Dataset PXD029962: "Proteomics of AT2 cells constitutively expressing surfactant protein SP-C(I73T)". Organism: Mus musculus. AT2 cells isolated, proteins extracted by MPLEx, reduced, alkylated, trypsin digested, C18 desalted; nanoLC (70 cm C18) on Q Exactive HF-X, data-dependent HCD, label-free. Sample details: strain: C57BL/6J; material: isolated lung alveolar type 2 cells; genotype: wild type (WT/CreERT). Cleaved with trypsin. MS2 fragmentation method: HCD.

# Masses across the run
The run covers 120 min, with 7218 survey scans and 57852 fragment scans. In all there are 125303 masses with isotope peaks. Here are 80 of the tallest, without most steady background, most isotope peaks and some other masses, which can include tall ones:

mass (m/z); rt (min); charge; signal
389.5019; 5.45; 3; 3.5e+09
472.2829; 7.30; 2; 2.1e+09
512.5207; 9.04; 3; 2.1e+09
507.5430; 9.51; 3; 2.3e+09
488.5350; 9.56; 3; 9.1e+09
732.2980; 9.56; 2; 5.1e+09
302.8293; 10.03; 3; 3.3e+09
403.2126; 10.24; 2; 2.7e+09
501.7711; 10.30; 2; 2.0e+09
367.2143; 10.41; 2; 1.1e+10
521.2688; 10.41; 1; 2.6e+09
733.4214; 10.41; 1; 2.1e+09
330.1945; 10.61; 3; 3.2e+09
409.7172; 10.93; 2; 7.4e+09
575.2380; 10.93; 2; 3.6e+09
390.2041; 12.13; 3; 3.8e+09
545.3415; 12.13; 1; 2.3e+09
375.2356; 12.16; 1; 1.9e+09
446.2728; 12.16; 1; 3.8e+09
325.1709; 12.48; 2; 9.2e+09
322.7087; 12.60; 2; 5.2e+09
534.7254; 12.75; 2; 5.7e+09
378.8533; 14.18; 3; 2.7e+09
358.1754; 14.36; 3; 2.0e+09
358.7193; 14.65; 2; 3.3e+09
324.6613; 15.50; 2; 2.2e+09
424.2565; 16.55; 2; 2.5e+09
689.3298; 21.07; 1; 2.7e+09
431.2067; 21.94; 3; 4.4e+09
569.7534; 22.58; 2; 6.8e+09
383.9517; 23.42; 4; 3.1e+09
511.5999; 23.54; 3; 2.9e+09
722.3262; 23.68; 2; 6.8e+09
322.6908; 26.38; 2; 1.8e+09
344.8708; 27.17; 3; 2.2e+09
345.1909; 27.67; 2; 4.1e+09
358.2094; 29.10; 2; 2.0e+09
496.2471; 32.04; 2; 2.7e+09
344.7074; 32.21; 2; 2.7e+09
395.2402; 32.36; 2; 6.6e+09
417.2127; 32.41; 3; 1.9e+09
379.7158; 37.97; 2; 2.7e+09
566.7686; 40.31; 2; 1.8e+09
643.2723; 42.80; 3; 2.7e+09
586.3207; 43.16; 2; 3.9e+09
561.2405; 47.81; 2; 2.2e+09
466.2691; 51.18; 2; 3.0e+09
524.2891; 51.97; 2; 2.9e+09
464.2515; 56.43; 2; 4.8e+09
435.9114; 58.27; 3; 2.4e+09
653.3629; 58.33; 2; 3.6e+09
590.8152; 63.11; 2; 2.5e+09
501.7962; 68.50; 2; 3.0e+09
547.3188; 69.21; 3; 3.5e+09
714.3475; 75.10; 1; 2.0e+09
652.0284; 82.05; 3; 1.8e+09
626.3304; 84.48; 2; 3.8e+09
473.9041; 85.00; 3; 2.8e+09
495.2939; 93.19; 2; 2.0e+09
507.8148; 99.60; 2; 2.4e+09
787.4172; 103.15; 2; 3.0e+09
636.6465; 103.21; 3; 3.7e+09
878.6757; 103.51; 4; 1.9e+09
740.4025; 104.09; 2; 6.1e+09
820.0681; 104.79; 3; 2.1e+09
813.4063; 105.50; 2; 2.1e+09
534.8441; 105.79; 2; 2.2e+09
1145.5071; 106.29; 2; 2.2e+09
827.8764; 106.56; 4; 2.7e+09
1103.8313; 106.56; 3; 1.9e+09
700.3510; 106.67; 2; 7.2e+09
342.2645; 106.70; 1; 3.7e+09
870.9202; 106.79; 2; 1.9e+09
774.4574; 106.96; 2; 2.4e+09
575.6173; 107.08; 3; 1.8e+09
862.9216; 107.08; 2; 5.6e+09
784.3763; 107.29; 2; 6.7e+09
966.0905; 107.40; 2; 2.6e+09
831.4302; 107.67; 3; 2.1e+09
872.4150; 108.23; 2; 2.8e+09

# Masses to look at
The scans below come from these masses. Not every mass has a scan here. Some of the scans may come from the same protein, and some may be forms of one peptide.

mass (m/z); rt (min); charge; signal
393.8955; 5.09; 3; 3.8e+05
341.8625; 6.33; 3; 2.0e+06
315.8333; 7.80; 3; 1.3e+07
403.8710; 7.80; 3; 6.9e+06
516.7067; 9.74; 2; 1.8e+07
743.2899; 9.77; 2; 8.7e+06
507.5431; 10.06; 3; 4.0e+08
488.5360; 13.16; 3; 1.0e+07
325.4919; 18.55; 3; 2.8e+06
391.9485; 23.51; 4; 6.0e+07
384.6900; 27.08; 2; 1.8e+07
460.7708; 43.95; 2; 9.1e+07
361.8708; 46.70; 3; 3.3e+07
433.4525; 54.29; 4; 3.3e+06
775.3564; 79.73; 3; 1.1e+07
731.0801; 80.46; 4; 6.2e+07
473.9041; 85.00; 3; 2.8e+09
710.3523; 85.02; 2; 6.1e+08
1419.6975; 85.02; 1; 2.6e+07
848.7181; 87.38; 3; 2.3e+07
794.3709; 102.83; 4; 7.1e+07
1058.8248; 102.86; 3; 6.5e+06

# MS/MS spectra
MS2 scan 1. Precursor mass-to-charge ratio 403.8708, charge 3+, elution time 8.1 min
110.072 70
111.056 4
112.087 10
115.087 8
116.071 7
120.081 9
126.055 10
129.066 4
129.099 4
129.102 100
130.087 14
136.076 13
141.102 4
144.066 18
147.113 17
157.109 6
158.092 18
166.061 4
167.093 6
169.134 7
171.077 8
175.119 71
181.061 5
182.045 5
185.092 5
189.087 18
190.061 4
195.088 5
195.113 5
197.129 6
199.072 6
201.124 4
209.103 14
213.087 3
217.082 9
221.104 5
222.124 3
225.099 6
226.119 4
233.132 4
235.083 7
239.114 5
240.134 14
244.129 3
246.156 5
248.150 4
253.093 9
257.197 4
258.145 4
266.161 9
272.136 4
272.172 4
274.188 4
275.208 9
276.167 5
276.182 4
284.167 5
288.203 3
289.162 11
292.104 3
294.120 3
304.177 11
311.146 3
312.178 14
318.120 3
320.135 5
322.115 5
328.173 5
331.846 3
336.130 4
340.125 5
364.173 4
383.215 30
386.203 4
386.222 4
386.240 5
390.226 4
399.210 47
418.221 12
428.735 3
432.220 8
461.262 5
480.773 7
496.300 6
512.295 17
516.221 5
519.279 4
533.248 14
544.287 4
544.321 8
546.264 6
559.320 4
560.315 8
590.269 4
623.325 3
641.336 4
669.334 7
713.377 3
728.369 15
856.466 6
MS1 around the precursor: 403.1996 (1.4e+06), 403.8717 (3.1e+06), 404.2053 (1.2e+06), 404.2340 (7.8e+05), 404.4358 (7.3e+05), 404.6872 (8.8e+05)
Marked peaks:
175.119,y1
328.173,y2
399.210,y3
512.295,y4
641.336,y5
728.369,y6
856.466,y7
428.735,y7²⁺
331.846,y8³⁺
217.082,b2
157.109,y1-H2O
158.092,y1-NH3
311.146,y2-NH3
623.325,y5-H2O
199.072,b2-H2O
336.130,b3-H2O
189.087,a2
110.072,imm H
112.087,imm R-NH3
Best hit: DTHKSEIAH(+15.99)R (medium, 75%)

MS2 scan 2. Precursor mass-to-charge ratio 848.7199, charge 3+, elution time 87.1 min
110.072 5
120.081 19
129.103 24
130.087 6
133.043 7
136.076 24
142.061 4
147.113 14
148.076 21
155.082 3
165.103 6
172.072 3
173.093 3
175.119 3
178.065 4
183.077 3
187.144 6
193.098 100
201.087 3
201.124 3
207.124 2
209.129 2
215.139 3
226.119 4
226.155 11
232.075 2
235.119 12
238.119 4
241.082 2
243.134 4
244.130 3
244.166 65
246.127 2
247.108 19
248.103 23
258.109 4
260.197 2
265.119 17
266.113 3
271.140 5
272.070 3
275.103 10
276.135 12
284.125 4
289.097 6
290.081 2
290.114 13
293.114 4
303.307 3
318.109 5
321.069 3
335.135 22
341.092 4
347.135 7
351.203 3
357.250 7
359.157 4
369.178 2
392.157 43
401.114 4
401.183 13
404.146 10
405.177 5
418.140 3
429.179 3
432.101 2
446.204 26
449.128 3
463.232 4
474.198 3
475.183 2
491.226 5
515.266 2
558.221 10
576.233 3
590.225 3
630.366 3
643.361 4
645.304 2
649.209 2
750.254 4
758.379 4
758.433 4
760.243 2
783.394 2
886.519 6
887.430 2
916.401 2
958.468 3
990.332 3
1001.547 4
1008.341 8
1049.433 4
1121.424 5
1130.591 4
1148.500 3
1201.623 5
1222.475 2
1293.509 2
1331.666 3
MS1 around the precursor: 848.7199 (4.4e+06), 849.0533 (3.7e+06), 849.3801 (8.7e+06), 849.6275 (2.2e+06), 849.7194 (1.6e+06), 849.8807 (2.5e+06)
Marked peaks:
147.113,y1
244.166,y2
357.250,y3
630.366,y5
351.203,y6²⁺
886.519,y8
1001.547,y9
1130.591,y10
1201.623,y11
335.135,b2
392.157,b3
491.226,b4
129.103,y1-H2O
130.087,y1-NH3
226.155,y2-H2O
318.109,b2-NH3
474.198,b4-NH3
193.098,a1
463.232,a4
172.072,internal NG
173.093,internal AE-CO
183.077,internal AE-H2O
201.087,internal AE
232.075,internal AC(+57.02)
244.130,internal DK
258.109,internal QE
271.140,internal NGV
272.070,internal EC(+57.02)-H2O
276.135,internal FQ
289.097,internal C(+57.02)Q
290.081,internal EC(+57.02)
321.069,internal C(+57.02)C(+57.02)
405.177,internal FQE
418.140,internal QEC(+57.02)
449.128,internal C(+57.02)C(+57.02)Q
120.081,imm F
133.043,imm C(cam)
136.076,imm Y
Best hit: (+57.02)-YNGVFQEC(+57.02)C(+57.02)QAEDKGAC(+57.02)LLPK (medium, 70%)

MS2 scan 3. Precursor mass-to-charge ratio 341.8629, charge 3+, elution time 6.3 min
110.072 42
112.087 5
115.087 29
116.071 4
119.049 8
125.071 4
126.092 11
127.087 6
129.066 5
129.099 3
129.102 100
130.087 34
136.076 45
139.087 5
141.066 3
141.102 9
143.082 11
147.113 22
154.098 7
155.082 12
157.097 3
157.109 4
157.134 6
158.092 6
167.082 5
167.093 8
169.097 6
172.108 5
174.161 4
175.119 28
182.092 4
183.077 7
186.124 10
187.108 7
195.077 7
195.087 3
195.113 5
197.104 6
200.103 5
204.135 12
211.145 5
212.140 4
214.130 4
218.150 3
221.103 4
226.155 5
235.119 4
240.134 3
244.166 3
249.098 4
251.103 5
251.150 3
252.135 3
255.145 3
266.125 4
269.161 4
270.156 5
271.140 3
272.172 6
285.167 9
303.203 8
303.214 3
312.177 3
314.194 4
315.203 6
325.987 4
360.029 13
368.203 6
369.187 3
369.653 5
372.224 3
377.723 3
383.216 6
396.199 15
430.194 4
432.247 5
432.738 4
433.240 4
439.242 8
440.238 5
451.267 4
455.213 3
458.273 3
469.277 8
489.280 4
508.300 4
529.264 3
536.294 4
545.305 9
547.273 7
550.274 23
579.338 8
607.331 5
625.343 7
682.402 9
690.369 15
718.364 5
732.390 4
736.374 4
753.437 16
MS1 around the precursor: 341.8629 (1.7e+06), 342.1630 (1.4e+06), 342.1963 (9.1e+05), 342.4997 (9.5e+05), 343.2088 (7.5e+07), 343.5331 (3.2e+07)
Marked peaks:
147.113,y1
218.150,y2
315.203,y3
372.224,y4
469.277,y5
682.402,y7
753.437,y8
143.082,b2
271.140,b3
129.102,y1-H2O
130.087,y1-NH3
432.738,y9-NH3²⁺
125.071,b2-H2O
115.087,a2
112.087,imm R-NH3
433.240,y9-NH3²⁺ iso1
Best hit: AAQAGRPGPAK (high, 99%)

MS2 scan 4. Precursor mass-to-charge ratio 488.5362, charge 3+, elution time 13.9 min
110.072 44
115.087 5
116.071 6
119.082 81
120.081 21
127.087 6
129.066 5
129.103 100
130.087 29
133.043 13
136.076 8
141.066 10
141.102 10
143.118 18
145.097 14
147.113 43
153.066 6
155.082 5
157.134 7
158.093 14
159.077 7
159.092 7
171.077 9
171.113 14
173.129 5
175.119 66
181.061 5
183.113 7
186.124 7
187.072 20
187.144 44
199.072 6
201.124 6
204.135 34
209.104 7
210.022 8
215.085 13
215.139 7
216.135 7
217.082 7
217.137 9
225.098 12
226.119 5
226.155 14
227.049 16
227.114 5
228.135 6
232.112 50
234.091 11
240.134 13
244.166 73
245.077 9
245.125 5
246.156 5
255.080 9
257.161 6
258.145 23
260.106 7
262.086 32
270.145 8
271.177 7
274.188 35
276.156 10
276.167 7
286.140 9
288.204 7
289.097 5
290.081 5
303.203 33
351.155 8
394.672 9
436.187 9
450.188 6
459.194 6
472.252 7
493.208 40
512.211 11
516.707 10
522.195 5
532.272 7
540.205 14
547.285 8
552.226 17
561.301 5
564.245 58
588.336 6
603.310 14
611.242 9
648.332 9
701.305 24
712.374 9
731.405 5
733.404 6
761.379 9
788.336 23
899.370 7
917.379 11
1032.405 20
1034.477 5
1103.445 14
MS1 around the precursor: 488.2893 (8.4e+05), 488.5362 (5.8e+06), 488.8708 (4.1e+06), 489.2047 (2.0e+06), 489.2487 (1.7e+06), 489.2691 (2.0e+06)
Marked peaks:
147.113,y1
276.156,y2
436.187,y3
493.208,y4
564.245,y5
701.305,y6
351.155,y6²⁺
788.336,y7
394.672,y7²⁺
917.379,y8
459.194,y8²⁺
1032.405,y9
516.707,y9²⁺
1103.445,y10
552.226,y10²⁺
262.086,b2
129.103,y1-H2O
130.087,y1-NH3
258.145,y2-H2O
899.370,y8-H2O
450.188,y8-H2O²⁺
234.091,a2
286.140,internal VAD
289.097,internal AGC(+57.02)
110.072,imm H
133.043,imm C(cam)
Best hit: TC(+57.02)VADESHAGC(+57.02)EK (high, 99%)

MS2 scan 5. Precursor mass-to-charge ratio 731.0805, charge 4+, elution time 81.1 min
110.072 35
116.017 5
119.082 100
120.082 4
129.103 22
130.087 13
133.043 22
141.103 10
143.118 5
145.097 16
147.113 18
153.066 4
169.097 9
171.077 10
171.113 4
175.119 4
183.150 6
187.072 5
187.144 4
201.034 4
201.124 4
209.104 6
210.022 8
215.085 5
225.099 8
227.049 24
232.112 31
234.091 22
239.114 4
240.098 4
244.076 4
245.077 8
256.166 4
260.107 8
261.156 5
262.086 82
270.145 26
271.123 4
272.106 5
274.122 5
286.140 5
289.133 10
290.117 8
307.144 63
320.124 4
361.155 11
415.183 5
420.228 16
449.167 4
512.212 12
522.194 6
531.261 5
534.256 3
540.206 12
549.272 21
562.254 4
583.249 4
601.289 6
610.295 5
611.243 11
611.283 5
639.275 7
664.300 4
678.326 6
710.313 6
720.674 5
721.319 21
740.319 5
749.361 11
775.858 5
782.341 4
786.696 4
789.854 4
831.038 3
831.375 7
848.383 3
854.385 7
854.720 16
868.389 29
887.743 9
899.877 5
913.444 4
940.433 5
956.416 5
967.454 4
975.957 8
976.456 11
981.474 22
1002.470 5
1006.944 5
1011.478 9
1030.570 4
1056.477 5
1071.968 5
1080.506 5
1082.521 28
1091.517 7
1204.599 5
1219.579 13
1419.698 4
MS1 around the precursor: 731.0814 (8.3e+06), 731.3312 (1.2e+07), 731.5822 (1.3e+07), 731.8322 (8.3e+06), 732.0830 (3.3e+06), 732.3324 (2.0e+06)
Marked peaks:
147.113,y1
307.144,y2
420.228,y3
549.272,y4
664.300,y5
721.319,y6
868.389,y7
981.474,y8
1082.521,y9
1219.579,y10
610.295,y10²⁺
1419.698,y12
975.957,y16²⁺
1011.478,y17²⁺
854.385,y22³⁺
262.086,b2
361.155,b3
129.103,y1-H2O
130.087,y1-NH3
289.133,y2-H2O
290.117,y2-NH3
531.261,y4-H2O
601.289,y10-H2O²⁺
1002.470,y17-H2O²⁺
244.076,b2-H2O
234.091,a2
143.118,internal VA-CO
171.113,internal VA
187.072,internal AD
201.124,internal SL
209.104,internal HA
225.099,internal SH
232.112,internal C(+57.02)V-CO
239.114,internal HT
245.077,internal DE
260.107,internal C(+57.02)V
274.122,internal LC(+57.02)
286.140,internal VAD
320.124,internal FGD
415.183,internal VADE
449.167,internal FGDE
110.072,imm H
120.082,imm F
133.043,imm C(cam)
854.720,y22³⁺ iso1
976.456,y16²⁺ iso1
Best hit: TC(+57.02)VADESHAGC(+57.02)EK(+57.02)SLHTLFGDELC(+57.02)K (medium, 65%) / TC(+57.02)VADESHAGC(+57.02)E(+57.02)KSLHTLFGDELC(+57.02)K (very low, 10%)
The site of the modification is ambiguous.

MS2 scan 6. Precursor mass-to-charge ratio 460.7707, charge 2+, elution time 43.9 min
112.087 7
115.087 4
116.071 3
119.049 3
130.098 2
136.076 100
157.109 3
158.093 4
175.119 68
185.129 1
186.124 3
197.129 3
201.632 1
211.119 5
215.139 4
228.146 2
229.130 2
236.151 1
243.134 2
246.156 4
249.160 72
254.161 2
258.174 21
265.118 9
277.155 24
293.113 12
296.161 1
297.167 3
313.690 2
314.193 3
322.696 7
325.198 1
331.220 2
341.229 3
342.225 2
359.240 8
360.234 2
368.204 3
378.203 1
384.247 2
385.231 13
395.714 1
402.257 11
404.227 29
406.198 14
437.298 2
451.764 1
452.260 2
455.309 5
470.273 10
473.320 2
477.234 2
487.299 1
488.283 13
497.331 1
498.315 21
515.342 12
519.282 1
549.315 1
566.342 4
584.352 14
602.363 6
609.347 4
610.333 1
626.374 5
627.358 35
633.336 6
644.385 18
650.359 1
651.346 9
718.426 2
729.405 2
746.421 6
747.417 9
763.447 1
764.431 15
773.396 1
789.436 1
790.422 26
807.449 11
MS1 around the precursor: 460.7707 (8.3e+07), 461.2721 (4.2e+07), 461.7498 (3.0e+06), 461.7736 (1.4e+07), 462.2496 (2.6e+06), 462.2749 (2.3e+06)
Marked peaks:
175.119,y1
331.220,y2
402.257,y3
515.342,y4
258.174,y4²⁺
644.385,y5
322.696,y5²⁺
807.449,y6
404.227,y6²⁺
277.155,b2
406.198,b3
519.282,b4
746.421,b6
157.109,y1-H2O
158.093,y1-NH3
314.193,y2-NH3
384.247,y3-H2O
385.231,y3-NH3
497.331,y4-H2O
498.315,y4-NH3
626.374,y5-H2O
627.358,y5-NH3
313.690,y5-H2O²⁺
789.436,y6-H2O
790.422,y6-NH3
395.714,y6-NH3²⁺
249.160,a2
378.203,a3
718.426,a6
451.764,prec-H2O²⁺
452.260,prec-NH3²⁺
185.129,internal IA
215.139,internal EI-CO
228.146,internal AR
243.134,internal EI
265.118,internal YE-CO
293.113,internal YE
341.229,internal IAR
470.273,internal EIAR
477.234,internal YEIA
112.087,imm R-NH3
136.076,imm Y
Best hit: LYEIARR (high, 99%)

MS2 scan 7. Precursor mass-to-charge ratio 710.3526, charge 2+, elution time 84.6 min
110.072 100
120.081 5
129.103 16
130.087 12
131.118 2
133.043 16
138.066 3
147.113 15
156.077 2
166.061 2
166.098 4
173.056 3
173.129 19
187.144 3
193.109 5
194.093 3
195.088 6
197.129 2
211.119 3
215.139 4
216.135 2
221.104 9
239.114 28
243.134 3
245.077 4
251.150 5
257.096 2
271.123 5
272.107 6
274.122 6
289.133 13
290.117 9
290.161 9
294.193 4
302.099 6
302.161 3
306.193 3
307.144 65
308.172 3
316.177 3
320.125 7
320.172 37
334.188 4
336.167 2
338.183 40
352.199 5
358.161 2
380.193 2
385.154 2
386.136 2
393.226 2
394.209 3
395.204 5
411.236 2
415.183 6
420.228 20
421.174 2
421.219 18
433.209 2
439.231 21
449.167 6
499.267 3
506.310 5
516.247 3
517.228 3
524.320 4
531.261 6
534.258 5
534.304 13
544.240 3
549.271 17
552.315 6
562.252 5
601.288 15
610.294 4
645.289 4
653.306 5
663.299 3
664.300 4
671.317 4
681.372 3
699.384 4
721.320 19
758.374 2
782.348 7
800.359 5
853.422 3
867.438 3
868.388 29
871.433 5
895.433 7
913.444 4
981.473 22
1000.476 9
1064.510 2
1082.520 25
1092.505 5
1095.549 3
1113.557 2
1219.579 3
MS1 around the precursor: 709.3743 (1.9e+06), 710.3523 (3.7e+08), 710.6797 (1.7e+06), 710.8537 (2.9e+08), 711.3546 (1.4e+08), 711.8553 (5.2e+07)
Marked peaks:
147.113,y1
307.144,y2
420.228,y3
549.271,y4
664.300,y5
721.320,y6
868.388,y7
981.473,y8
1082.520,y9
1219.579,y10
610.294,y10²⁺
338.183,b3
439.231,b4
552.315,b5
699.384,b6
871.433,b8
1000.476,b9
1113.557,b10
129.103,y1-H2O
130.087,y1-NH3
289.133,y2-H2O
290.117,y2-NH3
531.261,y4-H2O
1064.510,y9-H2O
601.288,y10-H2O²⁺
320.172,b3-H2O
421.219,b4-H2O
534.304,b5-H2O
681.372,b6-H2O
853.422,b8-H2O
1095.549,b10-H2O
173.129,a2
411.236,a4
524.320,a5
173.056,internal GD
187.144,internal TL-CO
197.129,internal TL-H2O
211.119,internal HT-CO
215.139,internal TL
221.104,internal HT-H2O
239.114,internal HT
243.134,internal EL
245.077,internal DE
251.150,internal LH
274.122,internal LC(+57.02)
302.099,internal GDE
320.125,internal FGD
334.188,internal LHT-H2O
352.199,internal LHT
358.161,internal DEL
415.183,internal GDEL
433.209,internal LFGD
449.167,internal FGDE
499.267,internal HTLF
110.072,imm H
120.081,imm F
133.043,imm C(cam)
Best hit: SLHTLFGDELC(+57.02)K (high, 99%)

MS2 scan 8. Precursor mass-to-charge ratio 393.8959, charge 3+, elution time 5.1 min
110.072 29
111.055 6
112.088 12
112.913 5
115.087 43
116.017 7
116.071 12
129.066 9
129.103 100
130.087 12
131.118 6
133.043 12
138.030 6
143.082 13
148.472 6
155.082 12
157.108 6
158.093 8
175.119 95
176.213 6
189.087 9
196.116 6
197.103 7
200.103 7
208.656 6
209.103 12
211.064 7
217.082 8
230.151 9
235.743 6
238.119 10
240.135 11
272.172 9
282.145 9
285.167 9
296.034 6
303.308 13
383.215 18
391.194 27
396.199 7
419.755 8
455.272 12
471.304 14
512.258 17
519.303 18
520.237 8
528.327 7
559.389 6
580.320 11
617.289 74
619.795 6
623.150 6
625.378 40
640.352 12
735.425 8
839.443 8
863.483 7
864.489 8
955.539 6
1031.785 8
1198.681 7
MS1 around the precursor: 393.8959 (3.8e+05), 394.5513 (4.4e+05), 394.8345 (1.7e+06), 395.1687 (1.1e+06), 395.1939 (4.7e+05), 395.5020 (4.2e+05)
Against scan 3, this peptide measures about 156.10 Da heavier. The peaks in common include that scan's b2. Shifted by that mass: scan 3's y3 to 471.304 (y4 here), y4 to 528.327 (y5 here), y5 to 625.378 (y6 here).
Marked peaks:
175.119,y1
471.304,y4
528.327,y5
625.378,y6
419.755,y8²⁺
455.272,y9²⁺
519.303,y10²⁺
143.082,b2
157.108,y1-H2O
158.093,y1-NH3
115.087,a2
285.167,internal AGR
112.088,imm R-NH3
Best hit: AAQAGRPGPAKR (high, 99%)

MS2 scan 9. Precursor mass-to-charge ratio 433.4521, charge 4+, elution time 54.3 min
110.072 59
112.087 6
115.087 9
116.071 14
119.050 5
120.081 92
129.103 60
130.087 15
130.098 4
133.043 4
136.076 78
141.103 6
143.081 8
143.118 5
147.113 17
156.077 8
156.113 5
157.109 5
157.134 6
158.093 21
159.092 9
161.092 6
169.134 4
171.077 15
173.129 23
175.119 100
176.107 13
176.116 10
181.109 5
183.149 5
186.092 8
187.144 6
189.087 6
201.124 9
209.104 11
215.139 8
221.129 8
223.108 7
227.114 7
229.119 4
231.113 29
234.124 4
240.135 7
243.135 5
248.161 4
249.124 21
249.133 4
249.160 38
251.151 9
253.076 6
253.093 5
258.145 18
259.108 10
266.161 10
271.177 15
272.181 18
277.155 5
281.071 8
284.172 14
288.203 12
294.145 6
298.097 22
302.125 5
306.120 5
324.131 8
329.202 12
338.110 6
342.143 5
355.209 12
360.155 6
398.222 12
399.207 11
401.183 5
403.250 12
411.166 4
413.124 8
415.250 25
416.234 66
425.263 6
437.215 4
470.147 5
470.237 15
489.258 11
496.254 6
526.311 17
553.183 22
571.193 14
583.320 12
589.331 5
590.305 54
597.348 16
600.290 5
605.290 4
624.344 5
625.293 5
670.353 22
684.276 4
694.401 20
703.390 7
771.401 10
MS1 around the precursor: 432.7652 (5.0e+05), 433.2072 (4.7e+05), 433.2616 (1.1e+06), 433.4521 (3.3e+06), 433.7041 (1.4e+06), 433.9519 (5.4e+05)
Marked peaks:
147.113,y1
284.172,y2
355.209,y3
470.237,y4
583.320,y5
670.353,y6
771.401,y7
298.097,b2
413.124,b3
470.147,b4
571.193,b5
684.276,b6
129.103,y1-H2O
130.087,y1-NH3
266.161,y2-H2O
553.183,b5-H2O
133.043,a1
324.131,internal DAH
411.166,internal HDGT
437.215,internal IDAH
110.072,imm H
120.081,imm F
Best hit: C(+57.02)HDGTLEFTSIDAHK (high, 99%)
Looks chimeric with: QFESLPATHIR (3+), giving y1 175.119, y2 288.203, y3 425.263, y4 526.311, y5 597.348, b5 605.290, y6 694.401

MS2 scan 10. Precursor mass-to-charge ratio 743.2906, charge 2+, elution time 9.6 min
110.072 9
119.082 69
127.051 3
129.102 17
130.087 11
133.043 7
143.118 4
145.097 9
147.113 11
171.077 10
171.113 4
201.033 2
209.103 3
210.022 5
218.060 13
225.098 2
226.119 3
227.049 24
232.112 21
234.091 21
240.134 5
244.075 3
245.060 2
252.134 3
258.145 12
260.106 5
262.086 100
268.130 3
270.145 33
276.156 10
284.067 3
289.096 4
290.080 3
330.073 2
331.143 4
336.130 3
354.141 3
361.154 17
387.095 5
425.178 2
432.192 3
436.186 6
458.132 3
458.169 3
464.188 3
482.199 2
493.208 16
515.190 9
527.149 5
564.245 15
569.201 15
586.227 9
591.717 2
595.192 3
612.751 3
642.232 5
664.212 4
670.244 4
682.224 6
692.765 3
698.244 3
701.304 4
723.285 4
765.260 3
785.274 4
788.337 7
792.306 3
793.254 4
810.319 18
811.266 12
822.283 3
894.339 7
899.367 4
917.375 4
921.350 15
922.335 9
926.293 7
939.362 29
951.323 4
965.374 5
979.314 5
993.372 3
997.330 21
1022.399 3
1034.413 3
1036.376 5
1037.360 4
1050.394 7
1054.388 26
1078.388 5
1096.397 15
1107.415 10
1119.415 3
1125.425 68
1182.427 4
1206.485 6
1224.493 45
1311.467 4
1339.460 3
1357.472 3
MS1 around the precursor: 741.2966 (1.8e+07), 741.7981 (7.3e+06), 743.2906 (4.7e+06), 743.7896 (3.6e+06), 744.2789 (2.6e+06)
Against scan 4, this peptide measures about 21.98 Da heavier. Shared peaks include that scan's b2, y1, y2, y3, y4, y5, y6 and y7. Shifted by that mass: scan 4's y8 to 939.362, y9 to 1054.388, y10 to 1125.425.
Marked peaks:
147.113,y1
276.156,y2
436.186,y3
493.208,y4
564.245,y5
701.304,y6
788.337,y7
939.362,y8
1054.388,y9
1125.425,y10
1224.493,y11
612.751,y11²⁺
692.765,y12²⁺
262.086,b2
361.154,b3
432.192,b4
698.244,b6
785.274,b7
922.335,b8
993.372,b9
1050.394,b10
1339.460,b12
129.102,y1-H2O
130.087,y1-NH3
258.145,y2-H2O
921.350,y8-H2O
1036.376,y9-H2O
1037.360,y9-NH3
1107.415,y10-H2O
1206.485,y11-H2O
244.075,b2-H2O
234.091,a2
670.244,a6
894.339,a8
965.374,a9
1022.399,a10
1311.467,a12
143.118,internal VA-CO
171.113,internal VA
209.103,internal HA
218.060,internal GC(+57.02)
225.098,internal SH
232.112,internal C(+57.02)V-CO
260.106,internal C(+57.02)V
289.096,internal AGC(+57.02)
290.080,internal C(+57.02)E
331.143,internal C(+57.02)VA
110.072,imm H
133.043,imm C(cam)
Best hit: TC(+57.02)VADESHAGC(+57.02)EK + a sodium ion in place of a proton (+21.982 Da) (site open) (fairly high, 90%)

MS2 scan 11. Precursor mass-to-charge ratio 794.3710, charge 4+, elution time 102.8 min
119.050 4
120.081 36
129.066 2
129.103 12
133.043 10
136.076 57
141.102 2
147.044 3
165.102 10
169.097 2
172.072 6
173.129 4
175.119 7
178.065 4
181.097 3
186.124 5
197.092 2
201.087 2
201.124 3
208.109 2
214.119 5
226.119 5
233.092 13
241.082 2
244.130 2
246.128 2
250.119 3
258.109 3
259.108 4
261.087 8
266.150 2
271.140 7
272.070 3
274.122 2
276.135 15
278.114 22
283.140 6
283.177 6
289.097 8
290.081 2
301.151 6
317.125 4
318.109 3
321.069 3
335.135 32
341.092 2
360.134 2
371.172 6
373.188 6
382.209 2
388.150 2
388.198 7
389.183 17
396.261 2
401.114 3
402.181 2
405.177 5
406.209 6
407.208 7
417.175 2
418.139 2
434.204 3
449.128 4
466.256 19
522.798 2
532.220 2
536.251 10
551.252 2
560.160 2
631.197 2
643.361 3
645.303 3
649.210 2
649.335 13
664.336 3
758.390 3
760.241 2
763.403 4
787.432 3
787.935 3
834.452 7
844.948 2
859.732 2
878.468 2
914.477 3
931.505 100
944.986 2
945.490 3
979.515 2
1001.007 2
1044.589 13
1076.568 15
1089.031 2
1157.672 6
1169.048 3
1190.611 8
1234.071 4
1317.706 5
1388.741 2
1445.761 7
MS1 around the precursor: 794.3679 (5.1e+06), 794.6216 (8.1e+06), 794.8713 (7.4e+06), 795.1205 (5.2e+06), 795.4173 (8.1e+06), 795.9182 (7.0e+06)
Marked peaks:
175.119,y1
407.208,y3
536.251,y4
649.335,y5
834.452,y6
931.505,y7
466.256,y7²⁺
1044.589,y8
522.798,y8²⁺
1157.672,y9
1317.706,y10
1388.741,y11
1445.761,y12
787.432,y13²⁺
844.948,y14²⁺
944.986,y16²⁺
1089.031,y18²⁺
1169.048,y19²⁺
278.114,b2
335.135,b3
434.204,b4
914.477,y7-NH3
261.087,b2-NH3
317.125,b3-H2O
318.109,b3-NH3
417.175,b4-NH3
250.119,a2
406.209,a4
129.066,internal GA
172.072,internal NG
186.124,internal KG
201.087,internal AE
244.130,internal DK
246.128,internal C(+57.02)L-CO
258.109,internal QE
271.140,internal NGV
272.070,internal EC(+57.02)-H2O
274.122,internal C(+57.02)L
276.135,internal FQ
283.177,internal PK(+57.02)
289.097,internal C(+57.02)Q
290.081,internal EC(+57.02)
301.151,internal DKG
321.069,internal C(+57.02)C(+57.02)
360.134,internal C(+57.02)QA
396.261,internal LPK(+57.02)
402.181,internal GAC(+57.02)L
405.177,internal FQE
418.139,internal QEC(+57.02)
449.128,internal C(+57.02)C(+57.02)Q
120.081,imm F
133.043,imm C(cam)
136.076,imm Y
787.935,y13²⁺ iso1
945.490,y16²⁺ iso1
Best hit: YNGVFQEC(+57.02)C(+57.02)QAEDKGAC(+57.02)LLPK(+57.02)IETMR (fairly high, 90%)

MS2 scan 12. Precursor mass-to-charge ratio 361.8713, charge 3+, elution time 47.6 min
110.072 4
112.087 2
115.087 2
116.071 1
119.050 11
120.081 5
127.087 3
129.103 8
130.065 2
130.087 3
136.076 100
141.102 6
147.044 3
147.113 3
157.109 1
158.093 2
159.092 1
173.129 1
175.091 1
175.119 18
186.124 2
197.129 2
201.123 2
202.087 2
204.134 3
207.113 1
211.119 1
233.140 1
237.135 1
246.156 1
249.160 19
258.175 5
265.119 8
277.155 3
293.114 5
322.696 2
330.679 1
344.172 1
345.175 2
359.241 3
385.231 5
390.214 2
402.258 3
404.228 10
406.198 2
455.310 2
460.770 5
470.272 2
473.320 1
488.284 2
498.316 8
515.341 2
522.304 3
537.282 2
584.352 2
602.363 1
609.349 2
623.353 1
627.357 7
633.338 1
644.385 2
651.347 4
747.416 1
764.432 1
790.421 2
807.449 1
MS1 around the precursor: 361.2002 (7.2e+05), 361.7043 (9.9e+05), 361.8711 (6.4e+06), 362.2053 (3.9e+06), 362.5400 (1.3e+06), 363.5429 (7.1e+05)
Compared with scan 6, the neutral mass is about 163.07 Da heavier. The peaks in common include that scan's y1, y3, y4, y4²⁺, y5, y5²⁺, y6 and y6²⁺.
Marked peaks:
175.119,y1
402.258,y3
515.341,y4
258.175,y4²⁺
644.385,y5
322.696,y5²⁺
807.449,y6
404.228,y6²⁺
460.770,y7²⁺
277.155,b2
157.109,y1-H2O
158.093,y1-NH3
385.231,y3-NH3
498.316,y4-NH3
627.357,y5-NH3
790.421,y6-NH3
249.160,a2
265.119,internal YE-CO
293.114,internal YE
406.198,internal LYE
470.272,internal EIAR
112.087,imm R-NH3
136.076,imm Y
Best hit: YLYEIARR (high, 99%)

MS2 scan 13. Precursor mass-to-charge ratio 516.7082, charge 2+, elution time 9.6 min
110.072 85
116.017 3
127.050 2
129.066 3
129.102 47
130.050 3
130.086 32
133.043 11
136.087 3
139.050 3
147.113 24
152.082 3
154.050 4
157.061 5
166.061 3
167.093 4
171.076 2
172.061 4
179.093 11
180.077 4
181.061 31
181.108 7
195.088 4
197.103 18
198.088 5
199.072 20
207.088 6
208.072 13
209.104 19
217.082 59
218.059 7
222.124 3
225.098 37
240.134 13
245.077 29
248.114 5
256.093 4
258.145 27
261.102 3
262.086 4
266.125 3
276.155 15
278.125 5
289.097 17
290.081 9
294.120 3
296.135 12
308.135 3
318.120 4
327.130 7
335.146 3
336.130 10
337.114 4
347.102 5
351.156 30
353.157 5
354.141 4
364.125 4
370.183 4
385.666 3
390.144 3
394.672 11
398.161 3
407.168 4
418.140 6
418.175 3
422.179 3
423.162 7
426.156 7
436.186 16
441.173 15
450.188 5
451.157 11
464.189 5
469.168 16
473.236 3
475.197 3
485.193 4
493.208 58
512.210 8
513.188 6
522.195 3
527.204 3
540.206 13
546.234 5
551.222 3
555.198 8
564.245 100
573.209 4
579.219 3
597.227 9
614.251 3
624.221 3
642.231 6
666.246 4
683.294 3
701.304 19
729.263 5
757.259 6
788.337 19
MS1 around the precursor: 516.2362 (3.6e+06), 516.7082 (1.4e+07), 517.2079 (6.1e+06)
Compared with scan 4, this peptide measures about 431.18 Da lighter. Shared peaks include that scan's y2, y3, y4, y5, y6, y6²⁺, y7 and y7²⁺.
Marked peaks:
147.113,y1
276.155,y2
436.186,y3
493.208,y4
564.245,y5
701.304,y6
351.156,y6²⁺
788.337,y7
394.672,y7²⁺
245.077,b2
469.168,b4
540.206,b5
597.227,b6
757.259,b7
129.102,y1-H2O
130.086,y1-NH3
258.145,y2-H2O
418.175,y3-H2O
475.197,y4-H2O
546.234,y5-H2O
683.294,y6-H2O
385.666,y7-H2O²⁺
450.188,y8-H2O²⁺
451.157,b4-H2O
522.195,b5-H2O
579.219,b6-H2O
217.082,a2
441.173,a4
512.210,a5
729.263,a7
129.066,internal AG
181.108,internal HA-CO
197.103,internal SH-CO
207.088,internal SH-H2O
209.104,internal HA
218.059,internal GC(+57.02)
225.098,internal SH
262.086,internal C(+57.02)E-CO
266.125,internal HAG
278.125,internal SHA-H2O
289.097,internal AGC(+57.02)
290.081,internal C(+57.02)E
296.135,internal SHA
336.130,internal ESH-H2O
347.102,internal GC(+57.02)E
353.157,internal SHAG
354.141,internal ESH
418.140,internal AGC(+57.02)E
426.156,internal HAGC(+57.02)
110.072,imm H
133.043,imm C(cam)
Best hit: DESHAGC(+57.02)EK (high, 99%)

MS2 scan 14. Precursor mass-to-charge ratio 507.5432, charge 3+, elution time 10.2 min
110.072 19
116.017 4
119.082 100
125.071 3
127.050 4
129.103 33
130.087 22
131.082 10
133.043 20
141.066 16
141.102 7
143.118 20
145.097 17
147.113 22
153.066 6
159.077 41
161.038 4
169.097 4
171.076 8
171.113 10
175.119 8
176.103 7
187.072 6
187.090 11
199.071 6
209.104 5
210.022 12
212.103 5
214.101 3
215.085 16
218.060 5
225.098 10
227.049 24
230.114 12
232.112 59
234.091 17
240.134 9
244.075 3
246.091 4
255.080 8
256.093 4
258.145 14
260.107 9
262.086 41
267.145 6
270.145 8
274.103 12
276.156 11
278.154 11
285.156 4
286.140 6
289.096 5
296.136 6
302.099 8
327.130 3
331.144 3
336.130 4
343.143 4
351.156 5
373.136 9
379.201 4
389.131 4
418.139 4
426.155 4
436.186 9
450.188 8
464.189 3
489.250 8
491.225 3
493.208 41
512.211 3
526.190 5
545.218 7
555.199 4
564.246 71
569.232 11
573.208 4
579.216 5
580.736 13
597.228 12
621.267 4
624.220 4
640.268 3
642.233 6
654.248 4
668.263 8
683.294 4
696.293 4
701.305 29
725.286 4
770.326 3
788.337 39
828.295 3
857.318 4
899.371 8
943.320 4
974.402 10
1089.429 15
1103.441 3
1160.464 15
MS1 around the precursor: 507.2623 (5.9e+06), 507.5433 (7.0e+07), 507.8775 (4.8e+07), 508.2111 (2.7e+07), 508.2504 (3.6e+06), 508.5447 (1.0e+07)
Compared with scan 4, this peptide measures about 57.02 Da heavier. Shared peaks include that scan's y1, y2, y3, y4, y5, y6, y6²⁺ and y7. Shifted by that mass, divided by the ion's charge: scan 4's y8 to 974.402, y9 to 1089.429, y9²⁺ to 545.218, y10 to 1160.464, y10²⁺ to 580.736.
Marked peaks:
147.113,y1
276.156,y2
436.186,y3
493.208,y4
564.246,y5
701.305,y6
351.156,y6²⁺
788.337,y7
974.402,y8
1089.429,y9
545.218,y9²⁺
1160.464,y10
580.736,y10²⁺
262.086,b2
129.103,y1-H2O
130.087,y1-NH3
258.145,y2-H2O
683.294,y6-H2O
770.326,y7-H2O
621.267,y11-H2O²⁺
244.075,b2-H2O
343.143,b3-H2O
234.091,a2
286.140,internal VAD
289.096,internal AGC(+57.02)
296.136,internal SHA
331.144,internal C(+57.02)VA
373.136,internal ADE(+57.02)
389.131,internal DE(+57.02)S
418.139,internal AGC(+57.02)E
426.155,internal HAGC(+57.02)
526.190,internal DE(+57.02)SH
110.072,imm H
133.043,imm C(cam)
Best hit: TC(+57.02)VADE(+57.02)SHAGC(+57.02)EK (medium, 70%) / TC(+57.02)VAD(+57.02)ESHAGC(+57.02)EK (very low, 20%)
The site of the modification is ambiguous.

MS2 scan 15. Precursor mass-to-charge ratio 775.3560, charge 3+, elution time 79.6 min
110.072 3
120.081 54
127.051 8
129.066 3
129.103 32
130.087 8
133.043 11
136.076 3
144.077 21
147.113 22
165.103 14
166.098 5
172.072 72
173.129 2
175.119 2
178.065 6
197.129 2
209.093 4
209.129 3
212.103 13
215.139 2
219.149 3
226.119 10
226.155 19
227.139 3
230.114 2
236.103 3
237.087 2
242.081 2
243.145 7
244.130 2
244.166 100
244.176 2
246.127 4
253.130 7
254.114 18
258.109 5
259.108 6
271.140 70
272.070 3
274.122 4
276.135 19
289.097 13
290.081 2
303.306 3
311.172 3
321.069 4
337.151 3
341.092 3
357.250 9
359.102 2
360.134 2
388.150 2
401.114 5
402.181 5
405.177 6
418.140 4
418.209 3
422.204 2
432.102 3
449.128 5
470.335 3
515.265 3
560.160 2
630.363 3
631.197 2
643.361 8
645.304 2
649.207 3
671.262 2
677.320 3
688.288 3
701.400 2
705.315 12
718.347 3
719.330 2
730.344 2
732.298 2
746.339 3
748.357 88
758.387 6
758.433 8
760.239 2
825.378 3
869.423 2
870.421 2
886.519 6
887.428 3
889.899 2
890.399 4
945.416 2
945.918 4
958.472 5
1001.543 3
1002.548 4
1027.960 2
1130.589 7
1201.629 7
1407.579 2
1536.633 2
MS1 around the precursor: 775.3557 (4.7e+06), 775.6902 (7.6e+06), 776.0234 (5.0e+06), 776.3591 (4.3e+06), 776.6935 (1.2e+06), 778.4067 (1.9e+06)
Marked peaks:
147.113,y1
244.166,y2
357.250,y3
470.335,y4
630.363,y5
701.400,y6
886.519,y8
1001.543,y9
1130.589,y10
1201.629,y11
825.378,y14²⁺
889.899,y15²⁺
172.072,b2
271.140,b3
418.209,b4
129.103,y1-H2O
130.087,y1-NH3
226.155,y2-H2O
227.139,y2-NH3
945.416,y16-NH3²⁺
253.130,b3-H2O
254.114,b3-NH3
144.077,a2
243.145,a3
129.066,internal GA
230.114,internal QE-CO
244.130,internal DK
246.127,internal C(+57.02)L-CO
258.109,internal QE
272.070,internal EC(+57.02)-H2O
274.122,internal C(+57.02)L
276.135,internal FQ
289.097,internal C(+57.02)Q
290.081,internal EC(+57.02)
321.069,internal C(+57.02)C(+57.02)
360.134,internal C(+57.02)QA
402.181,internal GAC(+57.02)L
405.177,internal FQE
418.140,internal QEC(+57.02)
449.128,internal C(+57.02)C(+57.02)Q
120.081,imm F
133.043,imm C(cam)
890.399,y15²⁺ iso1
945.918,y16-NH3²⁺ iso1
1002.548,y9 iso1
Best hit: NGVFQEC(+57.02)C(+57.02)QAEDKGAC(+57.02)LLPK (high, 99%)

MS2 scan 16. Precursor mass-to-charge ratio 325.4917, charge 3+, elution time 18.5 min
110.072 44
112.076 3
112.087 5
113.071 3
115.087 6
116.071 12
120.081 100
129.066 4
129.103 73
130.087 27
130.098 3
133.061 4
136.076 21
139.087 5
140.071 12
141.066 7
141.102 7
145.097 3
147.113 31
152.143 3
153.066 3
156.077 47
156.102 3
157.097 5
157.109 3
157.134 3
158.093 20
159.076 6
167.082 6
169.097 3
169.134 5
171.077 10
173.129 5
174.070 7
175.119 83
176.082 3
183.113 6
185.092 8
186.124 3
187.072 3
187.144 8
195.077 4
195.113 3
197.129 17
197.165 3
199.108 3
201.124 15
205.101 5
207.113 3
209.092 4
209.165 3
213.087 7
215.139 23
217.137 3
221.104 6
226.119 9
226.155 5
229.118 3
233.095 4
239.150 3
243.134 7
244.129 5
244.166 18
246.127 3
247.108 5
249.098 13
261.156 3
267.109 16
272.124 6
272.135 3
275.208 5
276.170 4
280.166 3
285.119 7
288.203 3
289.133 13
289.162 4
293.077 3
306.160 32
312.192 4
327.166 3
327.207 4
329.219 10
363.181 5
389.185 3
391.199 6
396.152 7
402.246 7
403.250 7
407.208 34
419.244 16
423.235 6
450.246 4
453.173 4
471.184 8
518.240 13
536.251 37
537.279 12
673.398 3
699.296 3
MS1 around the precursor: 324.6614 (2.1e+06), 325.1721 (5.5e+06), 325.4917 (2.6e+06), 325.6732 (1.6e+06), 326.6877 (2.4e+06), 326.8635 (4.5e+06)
Marked peaks:
156.077,y1
285.119,y2
471.184,y4
699.296,y6
276.170,b2
391.199,b3
267.109,y2-H2O
396.152,y3-H2O
453.173,y4-H2O
244.129,b4-NH3²⁺
110.072,imm H
120.081,imm F
Best hit: FKDLGEEH (medium, 65%)

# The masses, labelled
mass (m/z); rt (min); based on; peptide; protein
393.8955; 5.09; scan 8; AAQAGRPGPAKR; Vrk1
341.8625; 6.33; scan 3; AAQAGRPGPAK; Vrk1
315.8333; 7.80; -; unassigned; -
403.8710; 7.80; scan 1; DTHKSEIAH(+15.99)R (uncertain); ALB of Bos taurus, a contaminant, if the peptide is right
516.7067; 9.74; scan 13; DESHAGC(+57.02)EK; ALB of Bos taurus, a contaminant
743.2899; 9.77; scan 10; TC(+57.02)VADESHAGC(+57.02)EK with a sodium ion in place of a proton (+21.982 Da) (unlocalised); ALB of Bos taurus, a contaminant
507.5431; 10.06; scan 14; TC(+57.02)VADE(+57.02)SHAGC(+57.02)EK (site uncertain); ALB of Bos taurus, a contaminant
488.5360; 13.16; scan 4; TC(+57.02)VADESHAGC(+57.02)EK; ALB of Bos taurus, a contaminant
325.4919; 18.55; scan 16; FKDLGEEH (uncertain); ALB of Bos taurus, a contaminant, if the peptide is right
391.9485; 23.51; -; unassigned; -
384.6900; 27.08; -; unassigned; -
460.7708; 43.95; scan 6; LYEIARR; ALB of Bos taurus, a contaminant
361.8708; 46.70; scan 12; YLYEIARR; ALB of Bos taurus, a contaminant
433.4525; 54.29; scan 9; C(+57.02)HDGTLEFTSIDAHK; Vrk1
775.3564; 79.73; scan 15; NGVFQEC(+57.02)C(+57.02)QAEDKGAC(+57.02)LLPK; ALB of Bos taurus, a contaminant
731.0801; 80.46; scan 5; TC(+57.02)VADESHAGC(+57.02)EK(+57.02)SLHTLFGDELC(+57.02)K (uncertain); ALB of Bos taurus, a contaminant, if the peptide is right
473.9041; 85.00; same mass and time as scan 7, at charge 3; SLHTLFGDELC(+57.02)K; ALB of Bos taurus, a contaminant
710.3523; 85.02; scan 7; SLHTLFGDELC(+57.02)K; ALB of Bos taurus, a contaminant
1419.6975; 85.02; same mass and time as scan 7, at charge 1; SLHTLFGDELC(+57.02)K; ALB of Bos taurus, a contaminant
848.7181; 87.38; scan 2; (+57.02)-YNGVFQEC(+57.02)C(+57.02)QAEDKGAC(+57.02)LLPK (uncertain); ALB of Bos taurus, a contaminant, if the peptide is right
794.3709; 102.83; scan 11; YNGVFQEC(+57.02)C(+57.02)QAEDKGAC(+57.02)LLPK(+57.02)IETMR; ALB of Bos taurus, a contaminant
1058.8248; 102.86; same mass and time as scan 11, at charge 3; YNGVFQEC(+57.02)C(+57.02)QAEDKGAC(+57.02)LLPK(+57.02)IETMR; ALB of Bos taurus, a contaminant

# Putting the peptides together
- Scans 3, 8 and 9: 3 peptides of Serine/threonine-protein kinase VRK1 (Vrk1, Q80X41). These scans cover residues 6-17 and 220-234 of its 440 residues.
- Scans 4, 6, 7, 10, 11, 12, 13, 14 and 15: 7 peptides of Albumin (ALB, P02769, Bos taurus), a common contaminant. These scans cover residues 76-100, 161-168 and 184-209 of its 607 residues. Scans 1, 2, 5 and 16 may belong here too.